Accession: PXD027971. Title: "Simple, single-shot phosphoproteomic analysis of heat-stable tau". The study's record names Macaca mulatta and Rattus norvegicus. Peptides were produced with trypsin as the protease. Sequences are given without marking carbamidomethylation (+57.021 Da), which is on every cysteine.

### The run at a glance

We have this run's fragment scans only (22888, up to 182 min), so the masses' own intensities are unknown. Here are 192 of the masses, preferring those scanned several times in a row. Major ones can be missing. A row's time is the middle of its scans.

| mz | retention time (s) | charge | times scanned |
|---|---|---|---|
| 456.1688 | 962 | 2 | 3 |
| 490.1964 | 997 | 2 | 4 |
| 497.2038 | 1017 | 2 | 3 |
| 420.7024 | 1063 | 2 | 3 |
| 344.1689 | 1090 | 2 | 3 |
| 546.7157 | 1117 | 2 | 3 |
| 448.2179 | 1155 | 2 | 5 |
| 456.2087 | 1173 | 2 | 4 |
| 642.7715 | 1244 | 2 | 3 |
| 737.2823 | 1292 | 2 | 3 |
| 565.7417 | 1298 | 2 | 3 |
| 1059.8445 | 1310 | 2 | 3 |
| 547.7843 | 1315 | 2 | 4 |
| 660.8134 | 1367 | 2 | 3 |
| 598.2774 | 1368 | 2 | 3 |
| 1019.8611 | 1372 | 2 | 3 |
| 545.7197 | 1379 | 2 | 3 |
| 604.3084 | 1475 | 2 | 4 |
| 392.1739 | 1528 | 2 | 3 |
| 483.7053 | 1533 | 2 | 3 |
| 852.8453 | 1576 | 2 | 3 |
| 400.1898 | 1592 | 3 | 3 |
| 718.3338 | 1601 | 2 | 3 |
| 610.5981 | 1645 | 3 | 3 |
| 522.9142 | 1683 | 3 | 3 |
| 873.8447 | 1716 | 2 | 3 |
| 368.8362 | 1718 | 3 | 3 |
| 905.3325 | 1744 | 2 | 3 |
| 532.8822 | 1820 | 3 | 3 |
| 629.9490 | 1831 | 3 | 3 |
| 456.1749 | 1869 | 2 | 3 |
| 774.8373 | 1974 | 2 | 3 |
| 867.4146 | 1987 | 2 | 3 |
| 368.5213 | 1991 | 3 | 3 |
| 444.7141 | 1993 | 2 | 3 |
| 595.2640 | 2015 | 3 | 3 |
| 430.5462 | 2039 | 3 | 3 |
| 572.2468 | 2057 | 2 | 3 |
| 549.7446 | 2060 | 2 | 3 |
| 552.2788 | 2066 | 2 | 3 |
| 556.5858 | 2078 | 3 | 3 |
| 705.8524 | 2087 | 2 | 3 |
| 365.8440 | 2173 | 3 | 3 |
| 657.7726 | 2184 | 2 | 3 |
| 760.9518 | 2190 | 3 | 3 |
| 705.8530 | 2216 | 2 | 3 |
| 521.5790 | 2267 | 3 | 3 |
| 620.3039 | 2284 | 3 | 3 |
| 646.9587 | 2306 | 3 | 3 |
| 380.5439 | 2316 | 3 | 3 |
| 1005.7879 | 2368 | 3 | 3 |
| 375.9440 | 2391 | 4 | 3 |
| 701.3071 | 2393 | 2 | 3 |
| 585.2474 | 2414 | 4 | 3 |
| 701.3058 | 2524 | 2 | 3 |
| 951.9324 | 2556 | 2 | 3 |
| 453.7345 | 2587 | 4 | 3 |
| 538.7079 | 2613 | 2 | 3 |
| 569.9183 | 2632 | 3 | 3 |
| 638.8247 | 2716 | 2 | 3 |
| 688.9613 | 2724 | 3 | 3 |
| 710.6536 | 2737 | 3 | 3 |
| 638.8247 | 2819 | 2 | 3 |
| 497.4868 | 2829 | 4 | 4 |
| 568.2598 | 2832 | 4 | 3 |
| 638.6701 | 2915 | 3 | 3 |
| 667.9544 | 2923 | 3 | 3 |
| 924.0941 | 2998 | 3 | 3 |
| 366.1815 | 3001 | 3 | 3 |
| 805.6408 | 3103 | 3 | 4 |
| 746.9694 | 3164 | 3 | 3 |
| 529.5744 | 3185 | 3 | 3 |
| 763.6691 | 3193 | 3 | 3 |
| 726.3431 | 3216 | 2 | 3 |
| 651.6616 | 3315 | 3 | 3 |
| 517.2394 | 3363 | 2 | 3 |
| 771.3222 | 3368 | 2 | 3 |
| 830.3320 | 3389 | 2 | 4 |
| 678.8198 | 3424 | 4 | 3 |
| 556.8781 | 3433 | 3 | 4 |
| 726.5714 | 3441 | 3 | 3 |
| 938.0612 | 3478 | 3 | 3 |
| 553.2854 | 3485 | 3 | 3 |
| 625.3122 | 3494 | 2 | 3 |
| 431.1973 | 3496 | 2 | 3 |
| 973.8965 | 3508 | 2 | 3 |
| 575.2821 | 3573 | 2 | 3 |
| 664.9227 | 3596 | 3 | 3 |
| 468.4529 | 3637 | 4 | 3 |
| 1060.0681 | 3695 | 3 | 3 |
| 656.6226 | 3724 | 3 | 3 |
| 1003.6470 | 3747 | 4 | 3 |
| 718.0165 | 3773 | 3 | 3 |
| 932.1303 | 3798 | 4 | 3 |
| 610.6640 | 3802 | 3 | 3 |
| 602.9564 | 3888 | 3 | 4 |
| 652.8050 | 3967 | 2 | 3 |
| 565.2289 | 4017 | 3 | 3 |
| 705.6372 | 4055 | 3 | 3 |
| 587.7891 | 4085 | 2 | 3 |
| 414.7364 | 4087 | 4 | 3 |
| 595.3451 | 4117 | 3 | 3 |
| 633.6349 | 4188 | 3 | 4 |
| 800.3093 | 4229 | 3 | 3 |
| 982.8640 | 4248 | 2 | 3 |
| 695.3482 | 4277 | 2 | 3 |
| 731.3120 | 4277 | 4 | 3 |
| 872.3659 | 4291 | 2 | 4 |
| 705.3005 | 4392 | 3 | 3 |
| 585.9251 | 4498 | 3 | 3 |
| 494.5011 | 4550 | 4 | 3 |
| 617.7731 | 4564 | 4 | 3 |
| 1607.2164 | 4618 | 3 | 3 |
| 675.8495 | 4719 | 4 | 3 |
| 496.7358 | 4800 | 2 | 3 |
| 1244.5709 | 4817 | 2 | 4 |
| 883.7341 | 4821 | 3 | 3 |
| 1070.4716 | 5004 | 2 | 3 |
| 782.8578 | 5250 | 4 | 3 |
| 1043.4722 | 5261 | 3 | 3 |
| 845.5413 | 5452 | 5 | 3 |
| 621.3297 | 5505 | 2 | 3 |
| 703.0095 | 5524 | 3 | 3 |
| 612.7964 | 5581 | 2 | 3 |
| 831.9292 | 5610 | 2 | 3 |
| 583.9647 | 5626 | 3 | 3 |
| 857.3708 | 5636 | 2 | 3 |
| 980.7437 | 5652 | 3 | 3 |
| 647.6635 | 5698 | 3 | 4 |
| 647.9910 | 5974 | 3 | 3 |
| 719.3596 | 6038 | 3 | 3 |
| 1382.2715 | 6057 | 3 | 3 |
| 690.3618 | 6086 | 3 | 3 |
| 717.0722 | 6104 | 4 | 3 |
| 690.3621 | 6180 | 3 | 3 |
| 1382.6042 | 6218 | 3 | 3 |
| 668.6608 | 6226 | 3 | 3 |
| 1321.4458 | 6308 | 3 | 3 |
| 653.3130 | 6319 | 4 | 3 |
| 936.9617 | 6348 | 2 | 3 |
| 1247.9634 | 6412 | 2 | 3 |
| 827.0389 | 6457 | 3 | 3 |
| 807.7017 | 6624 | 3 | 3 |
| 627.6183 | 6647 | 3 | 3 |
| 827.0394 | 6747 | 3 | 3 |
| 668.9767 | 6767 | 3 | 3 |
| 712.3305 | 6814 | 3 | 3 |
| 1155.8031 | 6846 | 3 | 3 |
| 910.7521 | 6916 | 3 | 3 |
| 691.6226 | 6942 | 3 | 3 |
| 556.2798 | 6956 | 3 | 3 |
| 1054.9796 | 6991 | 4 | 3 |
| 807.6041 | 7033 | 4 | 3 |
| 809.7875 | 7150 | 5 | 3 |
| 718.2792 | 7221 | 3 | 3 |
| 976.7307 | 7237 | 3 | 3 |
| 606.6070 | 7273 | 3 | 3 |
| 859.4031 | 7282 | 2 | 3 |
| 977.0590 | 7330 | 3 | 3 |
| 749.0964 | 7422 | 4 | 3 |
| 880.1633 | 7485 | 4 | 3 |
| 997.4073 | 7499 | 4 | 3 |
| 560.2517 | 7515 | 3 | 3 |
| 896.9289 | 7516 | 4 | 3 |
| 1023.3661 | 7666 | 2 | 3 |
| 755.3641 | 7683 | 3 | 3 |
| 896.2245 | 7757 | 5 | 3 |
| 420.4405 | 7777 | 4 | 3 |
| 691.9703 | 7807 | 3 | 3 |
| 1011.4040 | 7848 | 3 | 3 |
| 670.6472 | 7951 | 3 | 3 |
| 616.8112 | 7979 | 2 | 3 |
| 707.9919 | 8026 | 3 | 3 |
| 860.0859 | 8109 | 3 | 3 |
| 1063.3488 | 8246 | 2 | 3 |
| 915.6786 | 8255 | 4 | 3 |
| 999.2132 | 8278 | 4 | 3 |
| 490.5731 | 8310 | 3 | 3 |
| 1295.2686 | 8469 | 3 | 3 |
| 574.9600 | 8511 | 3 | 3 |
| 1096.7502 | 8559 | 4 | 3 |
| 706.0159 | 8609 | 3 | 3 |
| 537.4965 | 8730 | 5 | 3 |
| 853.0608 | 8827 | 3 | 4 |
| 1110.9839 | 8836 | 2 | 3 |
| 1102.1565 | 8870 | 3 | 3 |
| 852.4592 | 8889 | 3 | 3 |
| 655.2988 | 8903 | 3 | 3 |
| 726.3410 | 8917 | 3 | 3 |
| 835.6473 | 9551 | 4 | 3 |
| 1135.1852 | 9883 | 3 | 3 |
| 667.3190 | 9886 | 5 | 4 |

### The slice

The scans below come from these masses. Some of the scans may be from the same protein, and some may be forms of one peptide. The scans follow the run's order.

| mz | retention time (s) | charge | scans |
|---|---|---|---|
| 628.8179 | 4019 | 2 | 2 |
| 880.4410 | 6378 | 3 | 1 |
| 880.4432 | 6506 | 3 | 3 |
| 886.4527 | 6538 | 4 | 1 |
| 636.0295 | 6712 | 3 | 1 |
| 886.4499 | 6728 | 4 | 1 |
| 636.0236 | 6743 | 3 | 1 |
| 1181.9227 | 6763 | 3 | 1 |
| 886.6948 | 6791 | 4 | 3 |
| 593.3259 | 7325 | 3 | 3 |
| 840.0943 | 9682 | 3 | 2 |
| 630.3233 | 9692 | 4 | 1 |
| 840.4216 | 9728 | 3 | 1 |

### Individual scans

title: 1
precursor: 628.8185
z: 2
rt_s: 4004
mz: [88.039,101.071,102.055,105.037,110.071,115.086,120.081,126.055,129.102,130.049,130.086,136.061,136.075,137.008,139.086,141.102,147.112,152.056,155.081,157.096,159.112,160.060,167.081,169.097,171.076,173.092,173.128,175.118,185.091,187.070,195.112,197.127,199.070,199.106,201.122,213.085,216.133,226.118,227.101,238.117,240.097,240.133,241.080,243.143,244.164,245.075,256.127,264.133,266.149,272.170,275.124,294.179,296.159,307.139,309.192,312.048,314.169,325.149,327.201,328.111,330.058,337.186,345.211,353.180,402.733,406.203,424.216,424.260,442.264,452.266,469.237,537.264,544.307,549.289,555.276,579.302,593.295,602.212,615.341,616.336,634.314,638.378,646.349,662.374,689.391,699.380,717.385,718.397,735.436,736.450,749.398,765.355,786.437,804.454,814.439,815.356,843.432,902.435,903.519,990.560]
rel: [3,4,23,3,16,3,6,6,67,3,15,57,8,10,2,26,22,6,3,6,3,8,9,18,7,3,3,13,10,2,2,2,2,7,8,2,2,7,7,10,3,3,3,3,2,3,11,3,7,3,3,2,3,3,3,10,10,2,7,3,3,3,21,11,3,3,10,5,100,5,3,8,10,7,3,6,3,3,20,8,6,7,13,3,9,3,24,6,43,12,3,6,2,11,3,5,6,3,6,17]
Ions assigned: 147.112 [y1]; 345.211 [y3]; 442.264 [y4]; 638.378 [y6]; 735.436 [y7]; 902.435 [y8]; 593.295 [y11^2]; 169.097 [b2]; 256.127 [b3]; 129.102 [y1-18]; 130.086 [y1-17]; 327.201 [y3-18]; 804.454 [y8-98]; 402.733 [y8-98^2]; 903.519 [y9-98]; 452.266 [y9-98^2]; 990.560 [y10-98]; 544.307 [y11-98^2]; 238.117 [b3-18]; 337.186 [b4-18]; 424.216 [b5-98]; 717.385 [b8-98]; 814.439 [b9-98]; 141.102 [a2]; 157.096 [internal-PS-28]; 167.081 [internal-PS-18]; 185.091 [internal-PS]; 195.112 [internal-PP]; 197.127 [internal-PV]; 199.106 [internal-PT]; 294.179 [internal-PPV]; 296.159 [internal-PPT]
Call: APSVS[+79.9663]PPVPPTK (confidence 99%)
From: WAS/WASL-interacting protein family member 3 (Wipf3, Q9Z0G8, Rattus norvegicus)

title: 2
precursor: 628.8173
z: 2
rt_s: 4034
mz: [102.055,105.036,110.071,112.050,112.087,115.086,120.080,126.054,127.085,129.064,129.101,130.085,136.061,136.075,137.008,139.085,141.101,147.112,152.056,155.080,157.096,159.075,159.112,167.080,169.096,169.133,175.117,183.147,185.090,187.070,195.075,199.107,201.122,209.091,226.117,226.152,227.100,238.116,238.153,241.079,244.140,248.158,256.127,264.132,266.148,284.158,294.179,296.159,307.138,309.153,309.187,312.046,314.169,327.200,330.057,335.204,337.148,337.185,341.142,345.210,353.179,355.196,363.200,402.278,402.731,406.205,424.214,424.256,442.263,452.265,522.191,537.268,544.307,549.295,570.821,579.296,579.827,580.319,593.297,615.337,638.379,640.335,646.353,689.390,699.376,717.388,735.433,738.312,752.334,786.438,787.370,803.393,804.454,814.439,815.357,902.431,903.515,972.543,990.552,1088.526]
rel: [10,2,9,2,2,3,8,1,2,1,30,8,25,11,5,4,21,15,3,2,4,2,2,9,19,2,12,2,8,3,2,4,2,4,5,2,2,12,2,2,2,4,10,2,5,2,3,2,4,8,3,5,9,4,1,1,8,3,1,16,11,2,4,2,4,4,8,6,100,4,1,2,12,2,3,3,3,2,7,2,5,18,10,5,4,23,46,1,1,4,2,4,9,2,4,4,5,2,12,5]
The same precursor as scan 1. Recurring here: that scan's b3, y1, y3, y4, y6, y7, y8 and y11^2.
Ions assigned: 147.112 [y1]; 248.158 [y2]; 345.210 [y3]; 442.263 [y4]; 638.379 [y6]; 735.433 [y7]; 902.431 [y8]; 1088.526 [y10]; 593.297 [y11^2]; 169.096 [b2]; 256.127 [b3]; 355.196 [b4]; 522.191 [b5]; 815.357 [b8]; 129.101 [y1-18]; 130.085 [y1-17]; 327.200 [y3-18]; 424.256 [y4-18]; 804.454 [y8-98]; 402.731 [y8-98^2]; 903.515 [y9-98]; 452.265 [y9-98^2]; 990.552 [y10-98]; 544.307 [y11-98^2]; 238.116 [b3-18]; 337.185 [b4-18]; 424.214 [b5-98]; 717.388 [b8-98]; 814.439 [b9-98]; 141.101 [a2]; 787.370 [a8]; 579.827 [precursor-98^2]; 157.096 [internal-PS-28]; 167.080 [internal-PS-18]; 185.090 [internal-PS]; 199.107 [internal-PT]; 266.148 [internal-PSV-18]; 284.158 [internal-PSV]; 294.179 [internal-PPV]; 296.159 [internal-PPT]
Call: APSVS[+79.9663]PPVPPTK (confidence 99%)
From: WAS/WASL-interacting protein family member 3 (Wipf3, Q9Z0G8, Rattus norvegicus)

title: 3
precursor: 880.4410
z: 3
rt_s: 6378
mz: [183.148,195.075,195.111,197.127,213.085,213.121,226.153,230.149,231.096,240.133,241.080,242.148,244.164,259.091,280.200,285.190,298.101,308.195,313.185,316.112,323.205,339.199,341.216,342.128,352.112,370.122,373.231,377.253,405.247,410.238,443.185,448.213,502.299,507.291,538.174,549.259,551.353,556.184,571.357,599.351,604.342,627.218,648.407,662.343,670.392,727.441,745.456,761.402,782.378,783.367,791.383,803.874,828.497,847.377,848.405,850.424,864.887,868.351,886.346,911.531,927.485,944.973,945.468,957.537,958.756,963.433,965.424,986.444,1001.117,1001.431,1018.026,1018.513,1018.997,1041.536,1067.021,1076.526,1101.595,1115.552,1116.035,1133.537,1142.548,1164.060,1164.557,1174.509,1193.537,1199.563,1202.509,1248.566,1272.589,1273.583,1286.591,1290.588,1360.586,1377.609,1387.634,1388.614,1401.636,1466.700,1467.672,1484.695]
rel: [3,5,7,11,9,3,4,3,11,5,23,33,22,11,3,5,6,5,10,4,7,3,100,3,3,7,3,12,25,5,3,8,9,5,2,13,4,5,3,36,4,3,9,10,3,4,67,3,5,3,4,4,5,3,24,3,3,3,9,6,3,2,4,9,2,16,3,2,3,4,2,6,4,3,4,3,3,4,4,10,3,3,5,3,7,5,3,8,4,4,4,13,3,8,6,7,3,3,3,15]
Ions assigned: 244.164 [y2]; 341.216 [y3]; 551.353 [y5]; 648.407 [y6]; 745.456 [y7]; 373.231 [y7^2]; 1142.548 [y10]; 1199.563 [y11]; 1286.591 [y12]; 864.887 [y17^2]; 1067.021 [y21^2]; 1115.552 [y22^2]; 1164.060 [y23^2]; 242.148 [b3]; 313.185 [b4]; 410.238 [b5]; 507.291 [b6]; 604.342 [b7]; 911.531 [b10]; 226.153 [y2-18]; 323.205 [y3-18]; 828.497 [y8-98]; 957.537 [y9-98]; 1101.595 [y11-98]; 1018.026 [y21-98^2]; 285.190 [a4]; 308.195 [internal-PPL]; 339.199 [internal-AVAP]; 405.247 [internal-PPPL]; 443.185 [internal-PGSSN]; 502.299 [internal-PPPPL]; 599.351 [internal-PPPPPL]; 1164.557 [y23^2 M+1]
Call: AAVAPPPPPLPGSSNSGSET[+79.9663]PPPLPPK (confidence 85%) / AAVAPPPPPLPGSSNSGS[+79.9663]ETPPPLPPK (confidence 15%)
These differ only in where the modification sits.
From: WAS/WASL-interacting protein family member 3 (Wipf3, Q9Z0G8, Rattus norvegicus)

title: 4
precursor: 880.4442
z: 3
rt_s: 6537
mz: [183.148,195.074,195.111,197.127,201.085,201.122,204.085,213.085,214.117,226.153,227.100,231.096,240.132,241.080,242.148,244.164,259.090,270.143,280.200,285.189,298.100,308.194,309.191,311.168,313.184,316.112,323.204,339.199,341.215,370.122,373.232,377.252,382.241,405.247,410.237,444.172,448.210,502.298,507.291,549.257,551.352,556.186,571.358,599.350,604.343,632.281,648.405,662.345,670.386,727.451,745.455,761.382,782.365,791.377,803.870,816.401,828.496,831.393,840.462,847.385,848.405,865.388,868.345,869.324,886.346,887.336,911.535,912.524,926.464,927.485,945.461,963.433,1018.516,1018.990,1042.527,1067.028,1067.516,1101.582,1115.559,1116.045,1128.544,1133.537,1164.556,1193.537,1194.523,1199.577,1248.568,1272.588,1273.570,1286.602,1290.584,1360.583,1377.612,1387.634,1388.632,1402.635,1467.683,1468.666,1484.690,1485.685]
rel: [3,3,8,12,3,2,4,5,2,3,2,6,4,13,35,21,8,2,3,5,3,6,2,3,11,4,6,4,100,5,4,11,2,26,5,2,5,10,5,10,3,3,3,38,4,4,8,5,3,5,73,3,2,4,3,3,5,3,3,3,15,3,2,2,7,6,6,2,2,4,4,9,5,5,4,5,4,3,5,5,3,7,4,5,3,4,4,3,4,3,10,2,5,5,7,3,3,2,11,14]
Same precursor as scan 3, but 3 min later. Shared peaks include scan 3's y3, y5, y6, y7, y7^2, y11, y12 and y21^2.
Ions assigned: 244.164 [y2]; 341.215 [y3]; 551.352 [y5]; 648.405 [y6]; 745.455 [y7]; 373.232 [y7^2]; 926.464 [y8]; 1199.577 [y11]; 1286.602 [y12]; 1067.028 [y21^2]; 242.148 [b3]; 313.184 [b4]; 410.237 [b5]; 507.291 [b6]; 604.343 [b7]; 911.535 [b10]; 226.153 [y2-18]; 323.204 [y3-18]; 828.496 [y8-98]; 1101.582 [y11-98]; 285.189 [a4]; 382.241 [a5]; 195.111 [internal-PP]; 308.194 [internal-PPL]; 339.199 [internal-AVAP]; 405.247 [internal-PPPL]; 502.298 [internal-PPPPL]; 599.350 [internal-PPPPPL]
Call: AAVAPPPPPLPGSSNSGSET[+79.9663]PPPLPPK (confidence 95%)
From: WAS/WASL-interacting protein family member 3 (Wipf3, Q9Z0G8, Rattus norvegicus)

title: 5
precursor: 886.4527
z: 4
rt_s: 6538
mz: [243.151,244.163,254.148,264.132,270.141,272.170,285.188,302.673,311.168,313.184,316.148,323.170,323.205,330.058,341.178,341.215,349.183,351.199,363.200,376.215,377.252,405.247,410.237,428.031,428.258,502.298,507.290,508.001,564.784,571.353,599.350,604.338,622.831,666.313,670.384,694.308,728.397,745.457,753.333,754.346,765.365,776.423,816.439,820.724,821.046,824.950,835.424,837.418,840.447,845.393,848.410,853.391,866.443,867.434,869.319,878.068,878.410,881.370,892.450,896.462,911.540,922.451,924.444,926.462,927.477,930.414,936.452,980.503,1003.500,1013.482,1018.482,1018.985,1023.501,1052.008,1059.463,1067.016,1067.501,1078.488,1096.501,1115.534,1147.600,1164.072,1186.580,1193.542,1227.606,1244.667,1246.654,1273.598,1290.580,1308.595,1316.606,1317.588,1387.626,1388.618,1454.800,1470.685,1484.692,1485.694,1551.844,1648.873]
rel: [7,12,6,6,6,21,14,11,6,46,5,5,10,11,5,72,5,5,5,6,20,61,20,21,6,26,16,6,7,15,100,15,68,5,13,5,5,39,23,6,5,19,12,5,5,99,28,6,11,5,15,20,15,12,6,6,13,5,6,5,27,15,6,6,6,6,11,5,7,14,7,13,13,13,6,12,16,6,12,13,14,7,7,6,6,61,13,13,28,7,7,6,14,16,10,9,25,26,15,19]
Ions assigned: 376.215 [y3]; 835.424 [y7]; 922.451 [y8]; 1147.600 [y10]; 1244.667 [y11]; 622.831 [y11^2]; 1454.800 [y13]; 1551.844 [y14]; 776.423 [y14^2]; 1648.873 [y15]; 824.950 [y15^2]; 1023.501 [y18^2]; 1052.008 [y19^2]; 1316.606 [y25^2]; 878.068 [y25^3]; 313.184 [b4]; 410.237 [b5]; 507.290 [b6]; 604.338 [b7]; 911.540 [b10]; 1227.606 [y11-17]; 816.439 [y15-17^2]; 285.188 [a4]; 323.205 [internal-PPK]; 363.200 [internal-APPP]; 405.247 [internal-PPPL]; 502.298 [internal-PPPPL]; 599.350 [internal-PPPPPL]; 878.410 [y25^3 M+1]
Call: AAVAPPPPPLPGSSNSGS[+79.9663]ETPPPLPPKSPSFQTQK (confidence 40%) / AAVAPPPPPLPGSSNSGSET[+79.9663]PPPLPPKSPSFQTQK (confidence 35%) / AAVAPPPPPLPGSSNS[+79.9663]GSETPPPLPPKSPSFQTQK (confidence 5%) / AAVAPPPPPLPGSS[+79.9663]NSGSETPPPLPPKSPSFQTQK (confidence 5%)
These differ only in where the modification sits.
From: WAS/WASL-interacting protein family member 3 (Wipf3, Q9Z0G8, Rattus norvegicus)

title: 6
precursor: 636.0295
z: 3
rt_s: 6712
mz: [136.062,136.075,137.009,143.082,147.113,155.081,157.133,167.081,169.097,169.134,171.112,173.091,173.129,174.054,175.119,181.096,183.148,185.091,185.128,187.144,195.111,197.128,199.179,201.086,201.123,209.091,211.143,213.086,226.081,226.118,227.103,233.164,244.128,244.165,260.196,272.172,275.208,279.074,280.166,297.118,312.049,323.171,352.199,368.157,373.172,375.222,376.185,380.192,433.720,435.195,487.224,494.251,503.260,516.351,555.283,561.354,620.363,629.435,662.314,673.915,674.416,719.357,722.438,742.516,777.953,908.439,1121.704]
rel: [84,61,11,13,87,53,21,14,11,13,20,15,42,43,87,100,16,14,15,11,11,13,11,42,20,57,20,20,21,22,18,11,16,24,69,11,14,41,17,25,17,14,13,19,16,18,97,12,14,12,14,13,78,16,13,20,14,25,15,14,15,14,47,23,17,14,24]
Ions assigned: 147.113 [y1]; 275.208 [y2]; 516.351 [y4]; 629.435 [y5]; 742.516 [y6]; 1121.704 [y10]; 561.354 [y10^2]; 673.915 [y13^2]; 722.438 [y14^2]; 185.128 [b2]; 157.133 [a2]; 674.416 [y13^2 M+1]
Call: ALPT[+79.9663]PPGAPGPQIILQKK (confidence 90%)
From: WAS/WASL-interacting protein family member 3 (Wipf3, Q9Z0G8, Rattus norvegicus)

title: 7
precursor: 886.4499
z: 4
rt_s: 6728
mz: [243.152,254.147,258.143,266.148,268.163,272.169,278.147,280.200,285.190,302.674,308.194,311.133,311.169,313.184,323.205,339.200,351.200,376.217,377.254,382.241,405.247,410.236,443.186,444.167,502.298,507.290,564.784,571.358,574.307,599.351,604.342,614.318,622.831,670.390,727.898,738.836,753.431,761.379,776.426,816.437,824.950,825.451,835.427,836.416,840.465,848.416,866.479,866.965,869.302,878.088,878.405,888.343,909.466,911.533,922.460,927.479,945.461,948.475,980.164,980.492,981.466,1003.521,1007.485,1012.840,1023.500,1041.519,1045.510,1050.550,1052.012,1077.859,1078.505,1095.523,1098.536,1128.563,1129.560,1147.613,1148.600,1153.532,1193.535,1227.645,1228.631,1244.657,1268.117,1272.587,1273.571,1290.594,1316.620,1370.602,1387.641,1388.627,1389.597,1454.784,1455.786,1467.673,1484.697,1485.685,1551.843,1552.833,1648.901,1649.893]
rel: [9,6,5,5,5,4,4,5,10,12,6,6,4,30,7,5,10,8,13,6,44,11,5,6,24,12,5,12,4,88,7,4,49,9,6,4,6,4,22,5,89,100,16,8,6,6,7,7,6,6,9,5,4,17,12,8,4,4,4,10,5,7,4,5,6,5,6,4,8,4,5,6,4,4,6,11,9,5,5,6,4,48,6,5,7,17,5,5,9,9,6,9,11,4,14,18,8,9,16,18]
Compared with scan 4, this peptide measures about 903.46 Da heavier. Shared peaks include that scan's b4, b5, b6, b7 and b10. Moved by the same mass: that scan's y2 to 1147.613 (y10 here), y3 to 1244.657 (y11 here), y5 to 1454.784 (y13 here), y6 to 1551.843 (y14 here), y7 to 1648.901 (y15 here).
Ions assigned: 376.217 [y3]; 835.427 [y7]; 922.460 [y8]; 1050.550 [y9]; 1147.613 [y10]; 574.307 [y10^2]; 1244.657 [y11]; 622.831 [y11^2]; 1454.784 [y13]; 727.898 [y13^2]; 1551.843 [y14]; 776.426 [y14^2]; 1648.901 [y15]; 824.950 [y15^2]; 1023.500 [y18^2]; 1052.012 [y19^2]; 1095.523 [y20^2]; 1316.620 [y25^2]; 878.088 [y25^3]; 1012.840 [y29^3]; 313.184 [b4]; 410.236 [b5]; 507.290 [b6]; 604.342 [b7]; 911.533 [b10]; 258.143 [y2-17]; 1227.645 [y11-17]; 614.318 [y11-17^2]; 816.437 [y15-17^2]; 866.479 [y16-98^2]; 285.190 [a4]; 382.241 [a5]; 266.148 [internal-APP]; 268.163 [internal-VAP]; 308.194 [internal-PPL]; 323.205 [internal-PPK]; 339.200 [internal-AVAP]; 405.247 [internal-PPPL]; 443.186 [internal-PGSSN]; 502.298 [internal-PPPPL]; 599.351 [internal-PPPPPL]; 825.451 [y15^2 M+1]; 1455.786 [y13 M+1]; 1649.893 [y15 M+1]
Call: AAVAPPPPPLPGSSNSGSET[+79.9663]PPPLPPKSPSFQTQK (confidence 55%) / AAVAPPPPPLPGSSNSGS[+79.9663]ETPPPLPPKSPSFQTQK (confidence 30%)
These differ only in where the modification sits.
From: WAS/WASL-interacting protein family member 3 (Wipf3, Q9Z0G8, Rattus norvegicus)

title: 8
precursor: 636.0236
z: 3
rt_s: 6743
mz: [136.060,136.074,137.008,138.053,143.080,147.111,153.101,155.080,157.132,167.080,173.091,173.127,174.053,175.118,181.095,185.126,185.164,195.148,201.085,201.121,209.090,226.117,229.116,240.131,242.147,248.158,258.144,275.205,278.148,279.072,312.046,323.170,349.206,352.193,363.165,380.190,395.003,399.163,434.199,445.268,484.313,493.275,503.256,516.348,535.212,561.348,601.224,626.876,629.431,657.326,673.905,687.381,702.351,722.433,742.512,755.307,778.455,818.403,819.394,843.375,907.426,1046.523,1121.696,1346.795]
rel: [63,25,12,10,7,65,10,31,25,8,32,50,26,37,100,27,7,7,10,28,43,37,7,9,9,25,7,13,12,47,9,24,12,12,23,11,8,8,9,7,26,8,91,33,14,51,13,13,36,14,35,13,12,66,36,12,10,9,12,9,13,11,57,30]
Same precursor as scan 6. Shared peaks include scan 6's y2, y4, y5, y6, y10, y10^2, y13^2 and y14^2.
Ions assigned: 147.111 [y1]; 275.205 [y2]; 516.348 [y4]; 629.431 [y5]; 742.512 [y6]; 484.313 [y8^2]; 1121.696 [y10]; 561.348 [y10^2]; 1346.795 [y13]; 673.905 [y13^2]; 722.433 [y14^2]; 185.126 [b2]; 687.381 [b8-98]; 157.132 [a2]; 226.117 [internal-PGA]; 323.170 [internal-PPGA]; 380.190 [internal-PGPQ]; 493.275 [internal-PGPQI]
Call: ALPT[+79.9663]PPGAPGPQIILQKK (confidence 99%)
From: WAS/WASL-interacting protein family member 3 (Wipf3, Q9Z0G8, Rattus norvegicus)

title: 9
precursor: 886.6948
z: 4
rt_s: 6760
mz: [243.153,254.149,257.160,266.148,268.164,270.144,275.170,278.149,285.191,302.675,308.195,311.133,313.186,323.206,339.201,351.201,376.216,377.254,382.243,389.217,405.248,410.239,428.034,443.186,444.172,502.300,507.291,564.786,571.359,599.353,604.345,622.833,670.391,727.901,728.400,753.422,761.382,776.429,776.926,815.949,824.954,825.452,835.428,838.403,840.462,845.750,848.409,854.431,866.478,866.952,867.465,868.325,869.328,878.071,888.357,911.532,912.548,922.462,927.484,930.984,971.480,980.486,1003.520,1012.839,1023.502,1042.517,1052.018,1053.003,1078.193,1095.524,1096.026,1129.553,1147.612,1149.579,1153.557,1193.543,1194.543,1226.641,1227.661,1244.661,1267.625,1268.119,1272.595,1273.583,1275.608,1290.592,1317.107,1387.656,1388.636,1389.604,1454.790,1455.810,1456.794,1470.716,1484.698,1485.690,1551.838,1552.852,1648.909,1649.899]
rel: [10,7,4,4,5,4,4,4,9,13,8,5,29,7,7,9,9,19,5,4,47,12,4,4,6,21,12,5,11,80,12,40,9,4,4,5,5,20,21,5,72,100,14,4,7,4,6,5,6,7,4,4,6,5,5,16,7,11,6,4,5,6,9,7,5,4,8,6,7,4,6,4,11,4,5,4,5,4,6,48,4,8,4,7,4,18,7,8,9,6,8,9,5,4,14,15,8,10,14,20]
Ions assigned: 275.170 [y2]; 376.216 [y3]; 835.428 [y7]; 922.462 [y8]; 1147.612 [y10]; 1244.661 [y11]; 622.833 [y11^2]; 1454.790 [y13]; 727.901 [y13^2]; 1551.838 [y14]; 776.429 [y14^2]; 1648.909 [y15]; 824.954 [y15^2]; 1023.502 [y18^2]; 1052.018 [y19^2]; 1095.524 [y20^2]; 878.071 [y25^3]; 980.486 [y28^3]; 313.186 [b4]; 410.239 [b5]; 507.291 [b6]; 604.345 [b7]; 911.532 [b10]; 257.160 [y2-18]; 1226.641 [y11-18]; 815.949 [y15-18^2]; 866.478 [y16-98^2]; 930.984 [y17-98^2]; 971.480 [y17-17^2]; 1267.625 [y25-98^2]; 285.191 [a4]; 382.243 [a5]; 266.148 [internal-APP]; 268.164 [internal-VAP]; 308.195 [internal-PPL]; 323.206 [internal-PPK]; 339.201 [internal-AVAP]; 389.217 [internal-PPPP]; 405.248 [internal-PPPL]; 443.186 [internal-PGSSN]; 502.300 [internal-PPPPL]; 599.353 [internal-PPPPPL]; 728.400 [y13^2 M+1]; 776.926 [y14^2 M+1]; 825.452 [y15^2 M+1]; 1096.026 [y20^2 M+1]; 1268.119 [y25-98^2 M+1]; 1552.852 [y14 M+1]; 1649.899 [y15 M+1]
Call: AAVAPPPPPLPGSSNSGSET[+79.9663]PPPLPPKSPSFQTQK with an M+1 precursor (confidence 85%) / AAVAPPPPPLPGSSNSGS[+79.9663]ETPPPLPPKSPSFQTQK with an M+1 precursor (confidence 10%) / AAVAPPPPPLPGSSN[+0.9840]SGS[+79.9663]ETPPPLPPKSPSFQTQK (confidence 5%)
From: WAS/WASL-interacting protein family member 3 (Wipf3, Q9Z0G8, Rattus norvegicus)

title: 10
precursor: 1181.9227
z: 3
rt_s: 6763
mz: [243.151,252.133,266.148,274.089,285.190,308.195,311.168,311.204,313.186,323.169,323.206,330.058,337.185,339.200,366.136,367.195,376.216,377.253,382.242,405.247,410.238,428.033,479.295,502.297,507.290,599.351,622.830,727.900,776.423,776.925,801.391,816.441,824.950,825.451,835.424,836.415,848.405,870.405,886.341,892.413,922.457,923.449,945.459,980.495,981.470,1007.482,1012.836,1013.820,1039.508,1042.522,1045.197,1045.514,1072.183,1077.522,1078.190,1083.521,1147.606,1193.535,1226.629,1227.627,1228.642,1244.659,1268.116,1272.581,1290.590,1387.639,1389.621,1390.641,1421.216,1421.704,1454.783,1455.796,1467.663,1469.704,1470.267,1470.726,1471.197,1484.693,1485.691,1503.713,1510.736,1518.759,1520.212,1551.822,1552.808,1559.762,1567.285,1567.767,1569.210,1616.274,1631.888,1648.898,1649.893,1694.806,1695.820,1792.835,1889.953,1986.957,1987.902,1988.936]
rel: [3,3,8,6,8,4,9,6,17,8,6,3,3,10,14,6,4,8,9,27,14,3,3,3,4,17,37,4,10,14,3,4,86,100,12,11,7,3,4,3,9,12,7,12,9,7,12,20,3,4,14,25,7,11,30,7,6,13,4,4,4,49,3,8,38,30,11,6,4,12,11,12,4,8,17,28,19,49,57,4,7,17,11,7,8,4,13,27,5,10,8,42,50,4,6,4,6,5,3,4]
Against scan 4, this peptide measures about 904.44 Da heavier. Shared peaks include that scan's b4, b5 and b6.
Ions assigned: 376.216 [y3]; 835.424 [y7]; 922.457 [y8]; 1147.606 [y10]; 1244.659 [y11]; 622.830 [y11^2]; 1454.783 [y13]; 727.900 [y13^2]; 776.423 [y14^2]; 1648.898 [y15]; 824.950 [y15^2]; 1616.274 [y31^2]; 313.186 [b4]; 410.238 [b5]; 507.290 [b6]; 1227.627 [y11-17]; 1631.888 [y15-17]; 816.441 [y15-17^2]; 1268.116 [y25-98^2]; 1421.704 [y28-98^2]; 1518.759 [y30-98^2]; 1567.285 [y31-98^2]; 285.190 [a4]; 382.242 [a5]; 479.295 [a6]; 266.148 [internal-APP]; 308.195 [internal-PPL]; 323.206 [internal-PPK]; 339.200 [internal-AVAP]; 405.247 [internal-PPPL]; 502.297 [internal-PPPPL]; 599.351 [internal-PPPPPL]; 776.925 [y14^2 M+1]; 825.451 [y15^2 M+1]; 1455.796 [y13 M+1]; 1649.893 [y15 M+1]
Call: AAVAPPPPPLPGS[+79.9663]SN[+0.9840]SGSETPPPLPPKSPSFQTQK (confidence 90%)
From: WAS/WASL-interacting protein family member 3 (Wipf3, Q9Z0G8, Rattus norvegicus)

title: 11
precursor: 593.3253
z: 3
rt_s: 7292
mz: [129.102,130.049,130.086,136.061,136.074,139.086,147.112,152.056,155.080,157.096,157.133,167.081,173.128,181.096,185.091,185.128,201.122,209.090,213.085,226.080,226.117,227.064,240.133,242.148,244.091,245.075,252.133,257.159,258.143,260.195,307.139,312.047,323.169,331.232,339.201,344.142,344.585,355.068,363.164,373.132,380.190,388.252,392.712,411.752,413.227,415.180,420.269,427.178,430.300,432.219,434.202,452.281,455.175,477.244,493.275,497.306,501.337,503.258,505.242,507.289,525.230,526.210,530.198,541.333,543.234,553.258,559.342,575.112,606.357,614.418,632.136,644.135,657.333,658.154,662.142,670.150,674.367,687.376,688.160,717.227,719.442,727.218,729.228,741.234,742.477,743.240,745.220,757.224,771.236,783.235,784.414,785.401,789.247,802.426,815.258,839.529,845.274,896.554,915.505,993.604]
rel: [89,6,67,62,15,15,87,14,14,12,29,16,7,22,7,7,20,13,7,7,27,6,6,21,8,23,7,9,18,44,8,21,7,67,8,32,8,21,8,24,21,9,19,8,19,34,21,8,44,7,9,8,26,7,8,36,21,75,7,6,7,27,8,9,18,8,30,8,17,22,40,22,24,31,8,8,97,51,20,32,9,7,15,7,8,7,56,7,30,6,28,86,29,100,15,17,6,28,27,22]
Against scan 8, this peptide measures about 128.09 Da lighter. The peaks in common include that scan's b2 and y1. Shifted by that mass, divided by the ion's charge: that scan's y4 to 388.252 (y3 here), y5 to 501.337 (y4 here), y6 to 614.418 (y5 here), y8^2 to 420.269 (y7^2 here), y10 to 993.604 (y9 here).
Ions assigned: 147.112 [y1]; 388.252 [y3]; 501.337 [y4]; 614.418 [y5]; 742.477 [y6]; 839.529 [y7]; 420.269 [y7^2]; 896.554 [y8]; 993.604 [y9]; 497.306 [y9^2]; 185.128 [b2]; 129.102 [y1-18]; 130.086 [y1-17]; 257.159 [y2-18]; 258.143 [y2-17]; 411.752 [y7-17^2]; 687.376 [b8-98]; 157.133 [a2]
Call: ALPT[+79.9663]PPGAPGPQIILQK (confidence 99%)
From: WAS/WASL-interacting protein family member 3 (Wipf3, Q9Z0G8, Rattus norvegicus)

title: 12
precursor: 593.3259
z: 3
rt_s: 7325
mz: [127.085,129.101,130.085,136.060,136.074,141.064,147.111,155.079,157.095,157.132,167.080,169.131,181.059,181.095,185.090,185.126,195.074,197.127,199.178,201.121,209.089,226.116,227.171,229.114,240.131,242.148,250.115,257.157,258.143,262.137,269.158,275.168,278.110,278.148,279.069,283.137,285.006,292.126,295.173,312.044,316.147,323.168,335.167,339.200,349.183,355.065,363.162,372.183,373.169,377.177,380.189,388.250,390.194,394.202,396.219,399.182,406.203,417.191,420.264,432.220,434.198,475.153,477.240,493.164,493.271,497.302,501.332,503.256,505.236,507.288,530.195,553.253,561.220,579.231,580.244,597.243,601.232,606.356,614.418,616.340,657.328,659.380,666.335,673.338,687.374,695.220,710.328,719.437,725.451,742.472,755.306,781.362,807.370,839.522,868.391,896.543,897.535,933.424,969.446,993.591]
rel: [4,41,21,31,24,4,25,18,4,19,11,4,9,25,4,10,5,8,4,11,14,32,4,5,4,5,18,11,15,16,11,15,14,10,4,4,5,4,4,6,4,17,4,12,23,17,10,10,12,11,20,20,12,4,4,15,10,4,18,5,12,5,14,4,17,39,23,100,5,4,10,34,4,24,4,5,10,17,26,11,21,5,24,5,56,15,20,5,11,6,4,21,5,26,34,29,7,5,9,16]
Same precursor as scan 11. Recurring here: scan 11's y4, y5, y6, y7, y7^2, y8, y9 and y9^2.
Ions assigned: 147.111 [y1]; 275.168 [y2]; 388.250 [y3]; 501.332 [y4]; 614.418 [y5]; 742.472 [y6]; 839.522 [y7]; 420.264 [y7^2]; 896.543 [y8]; 993.591 [y9]; 497.302 [y9^2]; 185.126 [b2]; 129.101 [y1-18]; 130.085 [y1-17]; 257.157 [y2-18]; 258.143 [y2-17]; 725.451 [y6-17]; 616.340 [b7-98]; 687.374 [b8-98]; 157.132 [a2]; 226.116 [internal-PGA]; 283.137 [internal-GPQ]; 323.168 [internal-PPGA]; 339.200 [internal-PQI]; 380.189 [internal-PGPQ]; 396.219 [internal-GPQI]; 477.240 [internal-PPGAPG]; 493.271 [internal-PGPQI]; 530.195 [internal-PT[+79.9663]PPG]; 601.232 [internal-PT[+79.9663]PPGA]; 606.356 [internal-PGPQII]
Call: ALPT[+79.9663]PPGAPGPQIILQK (confidence 99%)
From: WAS/WASL-interacting protein family member 3 (Wipf3, Q9Z0G8, Rattus norvegicus)

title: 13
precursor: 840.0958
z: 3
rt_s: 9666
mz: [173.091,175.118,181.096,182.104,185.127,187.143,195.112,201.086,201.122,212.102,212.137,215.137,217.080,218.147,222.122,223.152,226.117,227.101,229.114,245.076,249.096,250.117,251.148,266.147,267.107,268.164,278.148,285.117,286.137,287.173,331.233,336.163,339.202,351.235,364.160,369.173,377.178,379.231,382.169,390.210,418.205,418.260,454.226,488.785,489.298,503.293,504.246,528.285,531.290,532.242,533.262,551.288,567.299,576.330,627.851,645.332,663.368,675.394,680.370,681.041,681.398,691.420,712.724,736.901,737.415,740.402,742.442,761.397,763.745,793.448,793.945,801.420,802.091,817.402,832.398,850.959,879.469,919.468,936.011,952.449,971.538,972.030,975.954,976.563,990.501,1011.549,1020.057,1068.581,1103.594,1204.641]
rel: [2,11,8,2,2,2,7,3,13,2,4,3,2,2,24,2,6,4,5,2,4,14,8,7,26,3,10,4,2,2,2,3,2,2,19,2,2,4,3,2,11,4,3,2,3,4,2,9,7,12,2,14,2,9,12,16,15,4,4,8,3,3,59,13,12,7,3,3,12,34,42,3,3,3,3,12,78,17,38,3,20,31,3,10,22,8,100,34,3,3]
Ions assigned: 175.118 [y1]; 528.285 [y5]; 627.851 [y12^2]; 663.368 [y13^2]; 736.901 [y14^2]; 793.448 [y15^2]; 850.959 [y16^2]; 879.469 [y17^2]; 936.011 [y18^2]; 971.538 [y19^2]; 1020.057 [y20^2]; 1068.581 [y21^2]; 976.563 [y9-17]; 488.785 [y9-17^2]; 1011.549 [y20-17^2]; 285.117 [b4-98]; 382.169 [b5-98]; 185.127 [internal-AL]; 195.112 [internal-PP]; 201.122 [internal-DL-28]; 226.117 [internal-PAG]; 229.114 [internal-DL]; 266.147 [internal-PPA]; 286.137 [internal-LGD]; 339.202 [internal-PALG]; 379.231 [internal-PPAL]; 454.226 [internal-PALGD]; 793.945 [y15^2 M+1]
Call: GGST[+79.9663]PPALGDLFAGGFPVLRPAGQR (confidence 75%) / GGS[+79.9663]TPPALGDLFAGGFPVLRPAGQR (confidence 25%)
These differ only in where the modification sits.
From: WAS/WASL-interacting protein family member 3 (Wipf3, Q9Z0G8, Rattus norvegicus)

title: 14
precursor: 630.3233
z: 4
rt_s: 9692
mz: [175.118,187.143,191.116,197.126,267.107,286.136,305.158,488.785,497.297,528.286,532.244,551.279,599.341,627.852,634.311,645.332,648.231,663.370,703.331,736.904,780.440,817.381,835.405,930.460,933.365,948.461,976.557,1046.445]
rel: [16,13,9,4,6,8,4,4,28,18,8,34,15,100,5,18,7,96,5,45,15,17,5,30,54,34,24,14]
Ions assigned: 175.118 [y1]; 528.286 [y5]; 497.297 [y9^2]; 599.341 [y11^2]; 627.852 [y12^2]; 663.370 [y13^2]; 736.904 [y14^2]; 648.231 [b7]; 933.365 [b10]; 1046.445 [b11]; 780.440 [y7-17]; 976.557 [y9-17]; 488.785 [y9-17^2]; 197.126 [internal-PV]; 286.136 [internal-LGD]; 551.279 [internal-PPALGD]
Call: GGST[+79.9663]PPALGDLFAGGFPVLRPAGQR (confidence 65%) / GGS[+79.9663]TPPALGDLFAGGFPVLRPAGQR (confidence 25%)
These differ only in where the modification sits.
From: WAS/WASL-interacting protein family member 3 (Wipf3, Q9Z0G8, Rattus norvegicus)

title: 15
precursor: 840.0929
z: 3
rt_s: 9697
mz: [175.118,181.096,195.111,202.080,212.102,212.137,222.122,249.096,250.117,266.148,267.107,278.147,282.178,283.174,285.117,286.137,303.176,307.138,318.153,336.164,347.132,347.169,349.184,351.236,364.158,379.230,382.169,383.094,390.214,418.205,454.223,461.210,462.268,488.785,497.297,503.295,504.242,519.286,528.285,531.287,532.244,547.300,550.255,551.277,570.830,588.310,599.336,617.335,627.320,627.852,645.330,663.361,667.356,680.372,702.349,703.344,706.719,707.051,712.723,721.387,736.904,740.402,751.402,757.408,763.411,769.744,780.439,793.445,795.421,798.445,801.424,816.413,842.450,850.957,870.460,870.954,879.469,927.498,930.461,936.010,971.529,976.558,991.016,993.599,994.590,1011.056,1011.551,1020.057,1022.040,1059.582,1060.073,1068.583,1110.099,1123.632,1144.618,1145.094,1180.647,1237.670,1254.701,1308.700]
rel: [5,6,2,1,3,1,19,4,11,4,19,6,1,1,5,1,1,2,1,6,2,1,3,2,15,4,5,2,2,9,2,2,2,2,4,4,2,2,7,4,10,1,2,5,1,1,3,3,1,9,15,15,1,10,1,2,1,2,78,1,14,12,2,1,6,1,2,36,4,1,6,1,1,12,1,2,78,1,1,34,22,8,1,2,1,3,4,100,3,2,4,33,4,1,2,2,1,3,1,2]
Ions assigned: 175.118 [y1]; 303.176 [y2]; 528.285 [y5]; 497.297 [y9^2]; 570.830 [y10^2]; 599.336 [y11^2]; 1254.701 [y12]; 627.852 [y12^2]; 736.904 [y14^2]; 793.445 [y15^2]; 850.957 [y16^2]; 879.469 [y17^2]; 936.010 [y18^2]; 971.529 [y19^2]; 1020.057 [y20^2]; 1068.583 [y21^2]; 202.080 [b3]; 383.094 [b4]; 667.356 [y6-17]; 780.439 [y7-17]; 976.558 [y9-17]; 488.785 [y9-17^2]; 1123.632 [y10-17]; 1180.647 [y11-17]; 1237.670 [y12-17]; 1308.700 [y13-17]; 842.450 [y16-17^2]; 870.460 [y17-18^2]; 870.954 [y17-17^2]; 927.498 [y18-17^2]; 1011.056 [y20-18^2]; 1059.582 [y21-18^2]; 1060.073 [y21-17^2]; 1110.099 [y22-98^2]; 285.117 [b4-98]; 382.169 [b5-98]; 550.255 [b7-98]; 195.111 [internal-PP]; 266.148 [internal-PPA]; 282.178 [internal-PAL]; 286.137 [internal-LGD]; 379.230 [internal-PPAL]; 454.223 [internal-PALGD]; 551.277 [internal-PPALGD]; 1011.551 [y20-18^2 M+1]
Call: GGST[+79.9663]PPALGDLFAGGFPVLRPAGQR (confidence 98%)
From: WAS/WASL-interacting protein family member 3 (Wipf3, Q9Z0G8, Rattus norvegicus)

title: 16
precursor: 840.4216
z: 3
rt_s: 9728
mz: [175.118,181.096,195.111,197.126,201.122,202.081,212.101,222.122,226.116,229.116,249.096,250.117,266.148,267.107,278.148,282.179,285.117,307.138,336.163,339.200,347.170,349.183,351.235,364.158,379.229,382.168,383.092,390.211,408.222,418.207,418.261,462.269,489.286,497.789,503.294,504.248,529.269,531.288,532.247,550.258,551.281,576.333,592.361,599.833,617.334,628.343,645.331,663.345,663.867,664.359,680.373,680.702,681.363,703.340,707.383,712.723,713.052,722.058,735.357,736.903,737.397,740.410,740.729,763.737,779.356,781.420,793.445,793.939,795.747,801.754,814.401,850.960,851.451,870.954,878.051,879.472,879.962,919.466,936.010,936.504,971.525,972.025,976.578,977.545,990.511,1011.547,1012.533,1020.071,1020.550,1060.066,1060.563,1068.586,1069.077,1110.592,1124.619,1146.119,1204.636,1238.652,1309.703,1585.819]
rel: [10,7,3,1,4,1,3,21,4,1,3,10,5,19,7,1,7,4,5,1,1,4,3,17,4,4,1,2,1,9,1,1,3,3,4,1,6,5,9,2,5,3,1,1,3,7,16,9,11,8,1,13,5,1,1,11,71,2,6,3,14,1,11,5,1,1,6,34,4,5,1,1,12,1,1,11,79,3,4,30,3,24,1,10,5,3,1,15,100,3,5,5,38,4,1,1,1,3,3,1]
Against scan 15, this peptide measures about 0.99 Da heavier. Shared peaks include scan 15's b3, b4 and y1. Moved by the same mass, divided by the ion's charge: scan 15's y5 to 529.269, y9^2 to 497.789, y11^2 to 599.833, y12^2 to 628.343, y14^2 to 737.397.
Ions assigned: 175.118 [y1]; 181.096 [y3^2]; 529.269 [y5]; 497.789 [y9^2]; 599.833 [y11^2]; 628.343 [y12^2]; 663.867 [y13^2]; 737.397 [y14^2]; 793.939 [y15^2]; 851.451 [y16^2]; 879.962 [y17^2]; 936.504 [y18^2]; 972.025 [y19^2]; 1020.550 [y20^2]; 1069.077 [y21^2]; 202.081 [b3]; 383.092 [b4]; 781.420 [y7-17]; 977.545 [y9-17]; 1124.619 [y10-17]; 1238.652 [y12-17]; 1309.703 [y13-17]; 870.954 [y17-18^2]; 1011.547 [y20-18^2]; 1060.066 [y21-18^2]; 1060.563 [y21-17^2]; 1110.592 [y22-98^2]; 285.117 [b4-98]; 382.168 [b5-98]; 550.258 [b7-98]; 663.345 [b8-98]; 195.111 [internal-PP]; 197.126 [internal-PV]; 201.122 [internal-DL-28]; 226.116 [internal-PAG]; 229.116 [internal-DL]; 266.148 [internal-PPA]; 282.179 [internal-PAL]; 339.200 [internal-PALG]; 379.229 [internal-PPAL]; 551.281 [internal-PPALGD]
Call: GGST[+79.9663]PPALGDLFAGGFPVLRPAGQ[+0.9840]R (confidence 90%)
From: WAS/WASL-interacting protein family member 3 (Wipf3, Q9Z0G8, Rattus norvegicus)

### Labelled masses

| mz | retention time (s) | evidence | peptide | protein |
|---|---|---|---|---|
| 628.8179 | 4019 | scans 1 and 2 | APSVS[+79.9663]PPVPPTK | Wipf3 |
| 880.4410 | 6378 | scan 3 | AAVAPPPPPLPGSSNSGSET[+79.9663]PPPLPPK (site uncertain) | Wipf3 |
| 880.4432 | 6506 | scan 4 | AAVAPPPPPLPGSSNSGSET[+79.9663]PPPLPPK | Wipf3 |
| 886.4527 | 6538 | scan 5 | AAVAPPPPPLPGSSNSGS[+79.9663]ETPPPLPPKSPSFQTQK (site uncertain) | Wipf3 |
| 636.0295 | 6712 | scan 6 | ALPT[+79.9663]PPGAPGPQIILQKK | Wipf3 |
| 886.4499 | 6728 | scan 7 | AAVAPPPPPLPGSSNSGSET[+79.9663]PPPLPPKSPSFQTQK (site uncertain) | Wipf3 |
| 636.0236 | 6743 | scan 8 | ALPT[+79.9663]PPGAPGPQIILQKK | Wipf3 |
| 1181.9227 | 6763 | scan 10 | AAVAPPPPPLPGS[+79.9663]SN[+0.9840]SGSETPPPLPPKSPSFQTQK | Wipf3 |
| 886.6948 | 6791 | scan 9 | AAVAPPPPPLPGSSNSGSET[+79.9663]PPPLPPKSPSFQTQK with an M+1 precursor (modification uncertain) | Wipf3 |
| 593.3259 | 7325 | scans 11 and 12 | ALPT[+79.9663]PPGAPGPQIILQK | Wipf3 |
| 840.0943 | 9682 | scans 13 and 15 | GGST[+79.9663]PPALGDLFAGGFPVLRPAGQR | Wipf3 |
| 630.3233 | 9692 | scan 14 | GGST[+79.9663]PPALGDLFAGGFPVLRPAGQR (site uncertain) | Wipf3 |
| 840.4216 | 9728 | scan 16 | GGST[+79.9663]PPALGDLFAGGFPVLRPAGQ[+0.9840]R | Wipf3 |

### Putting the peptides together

- Scans 1, 2, 3, 4, 5, 6, 7, 8, 9, 10, 11, 12, 13, 14, 15 and 16: 6 peptides of WAS/WASL-interacting protein family member 3 (Wipf3, Q9Z0G8, Rattus norvegicus). These scans cover residues 92-116, 204-215 and 321-373 of its 485 residues.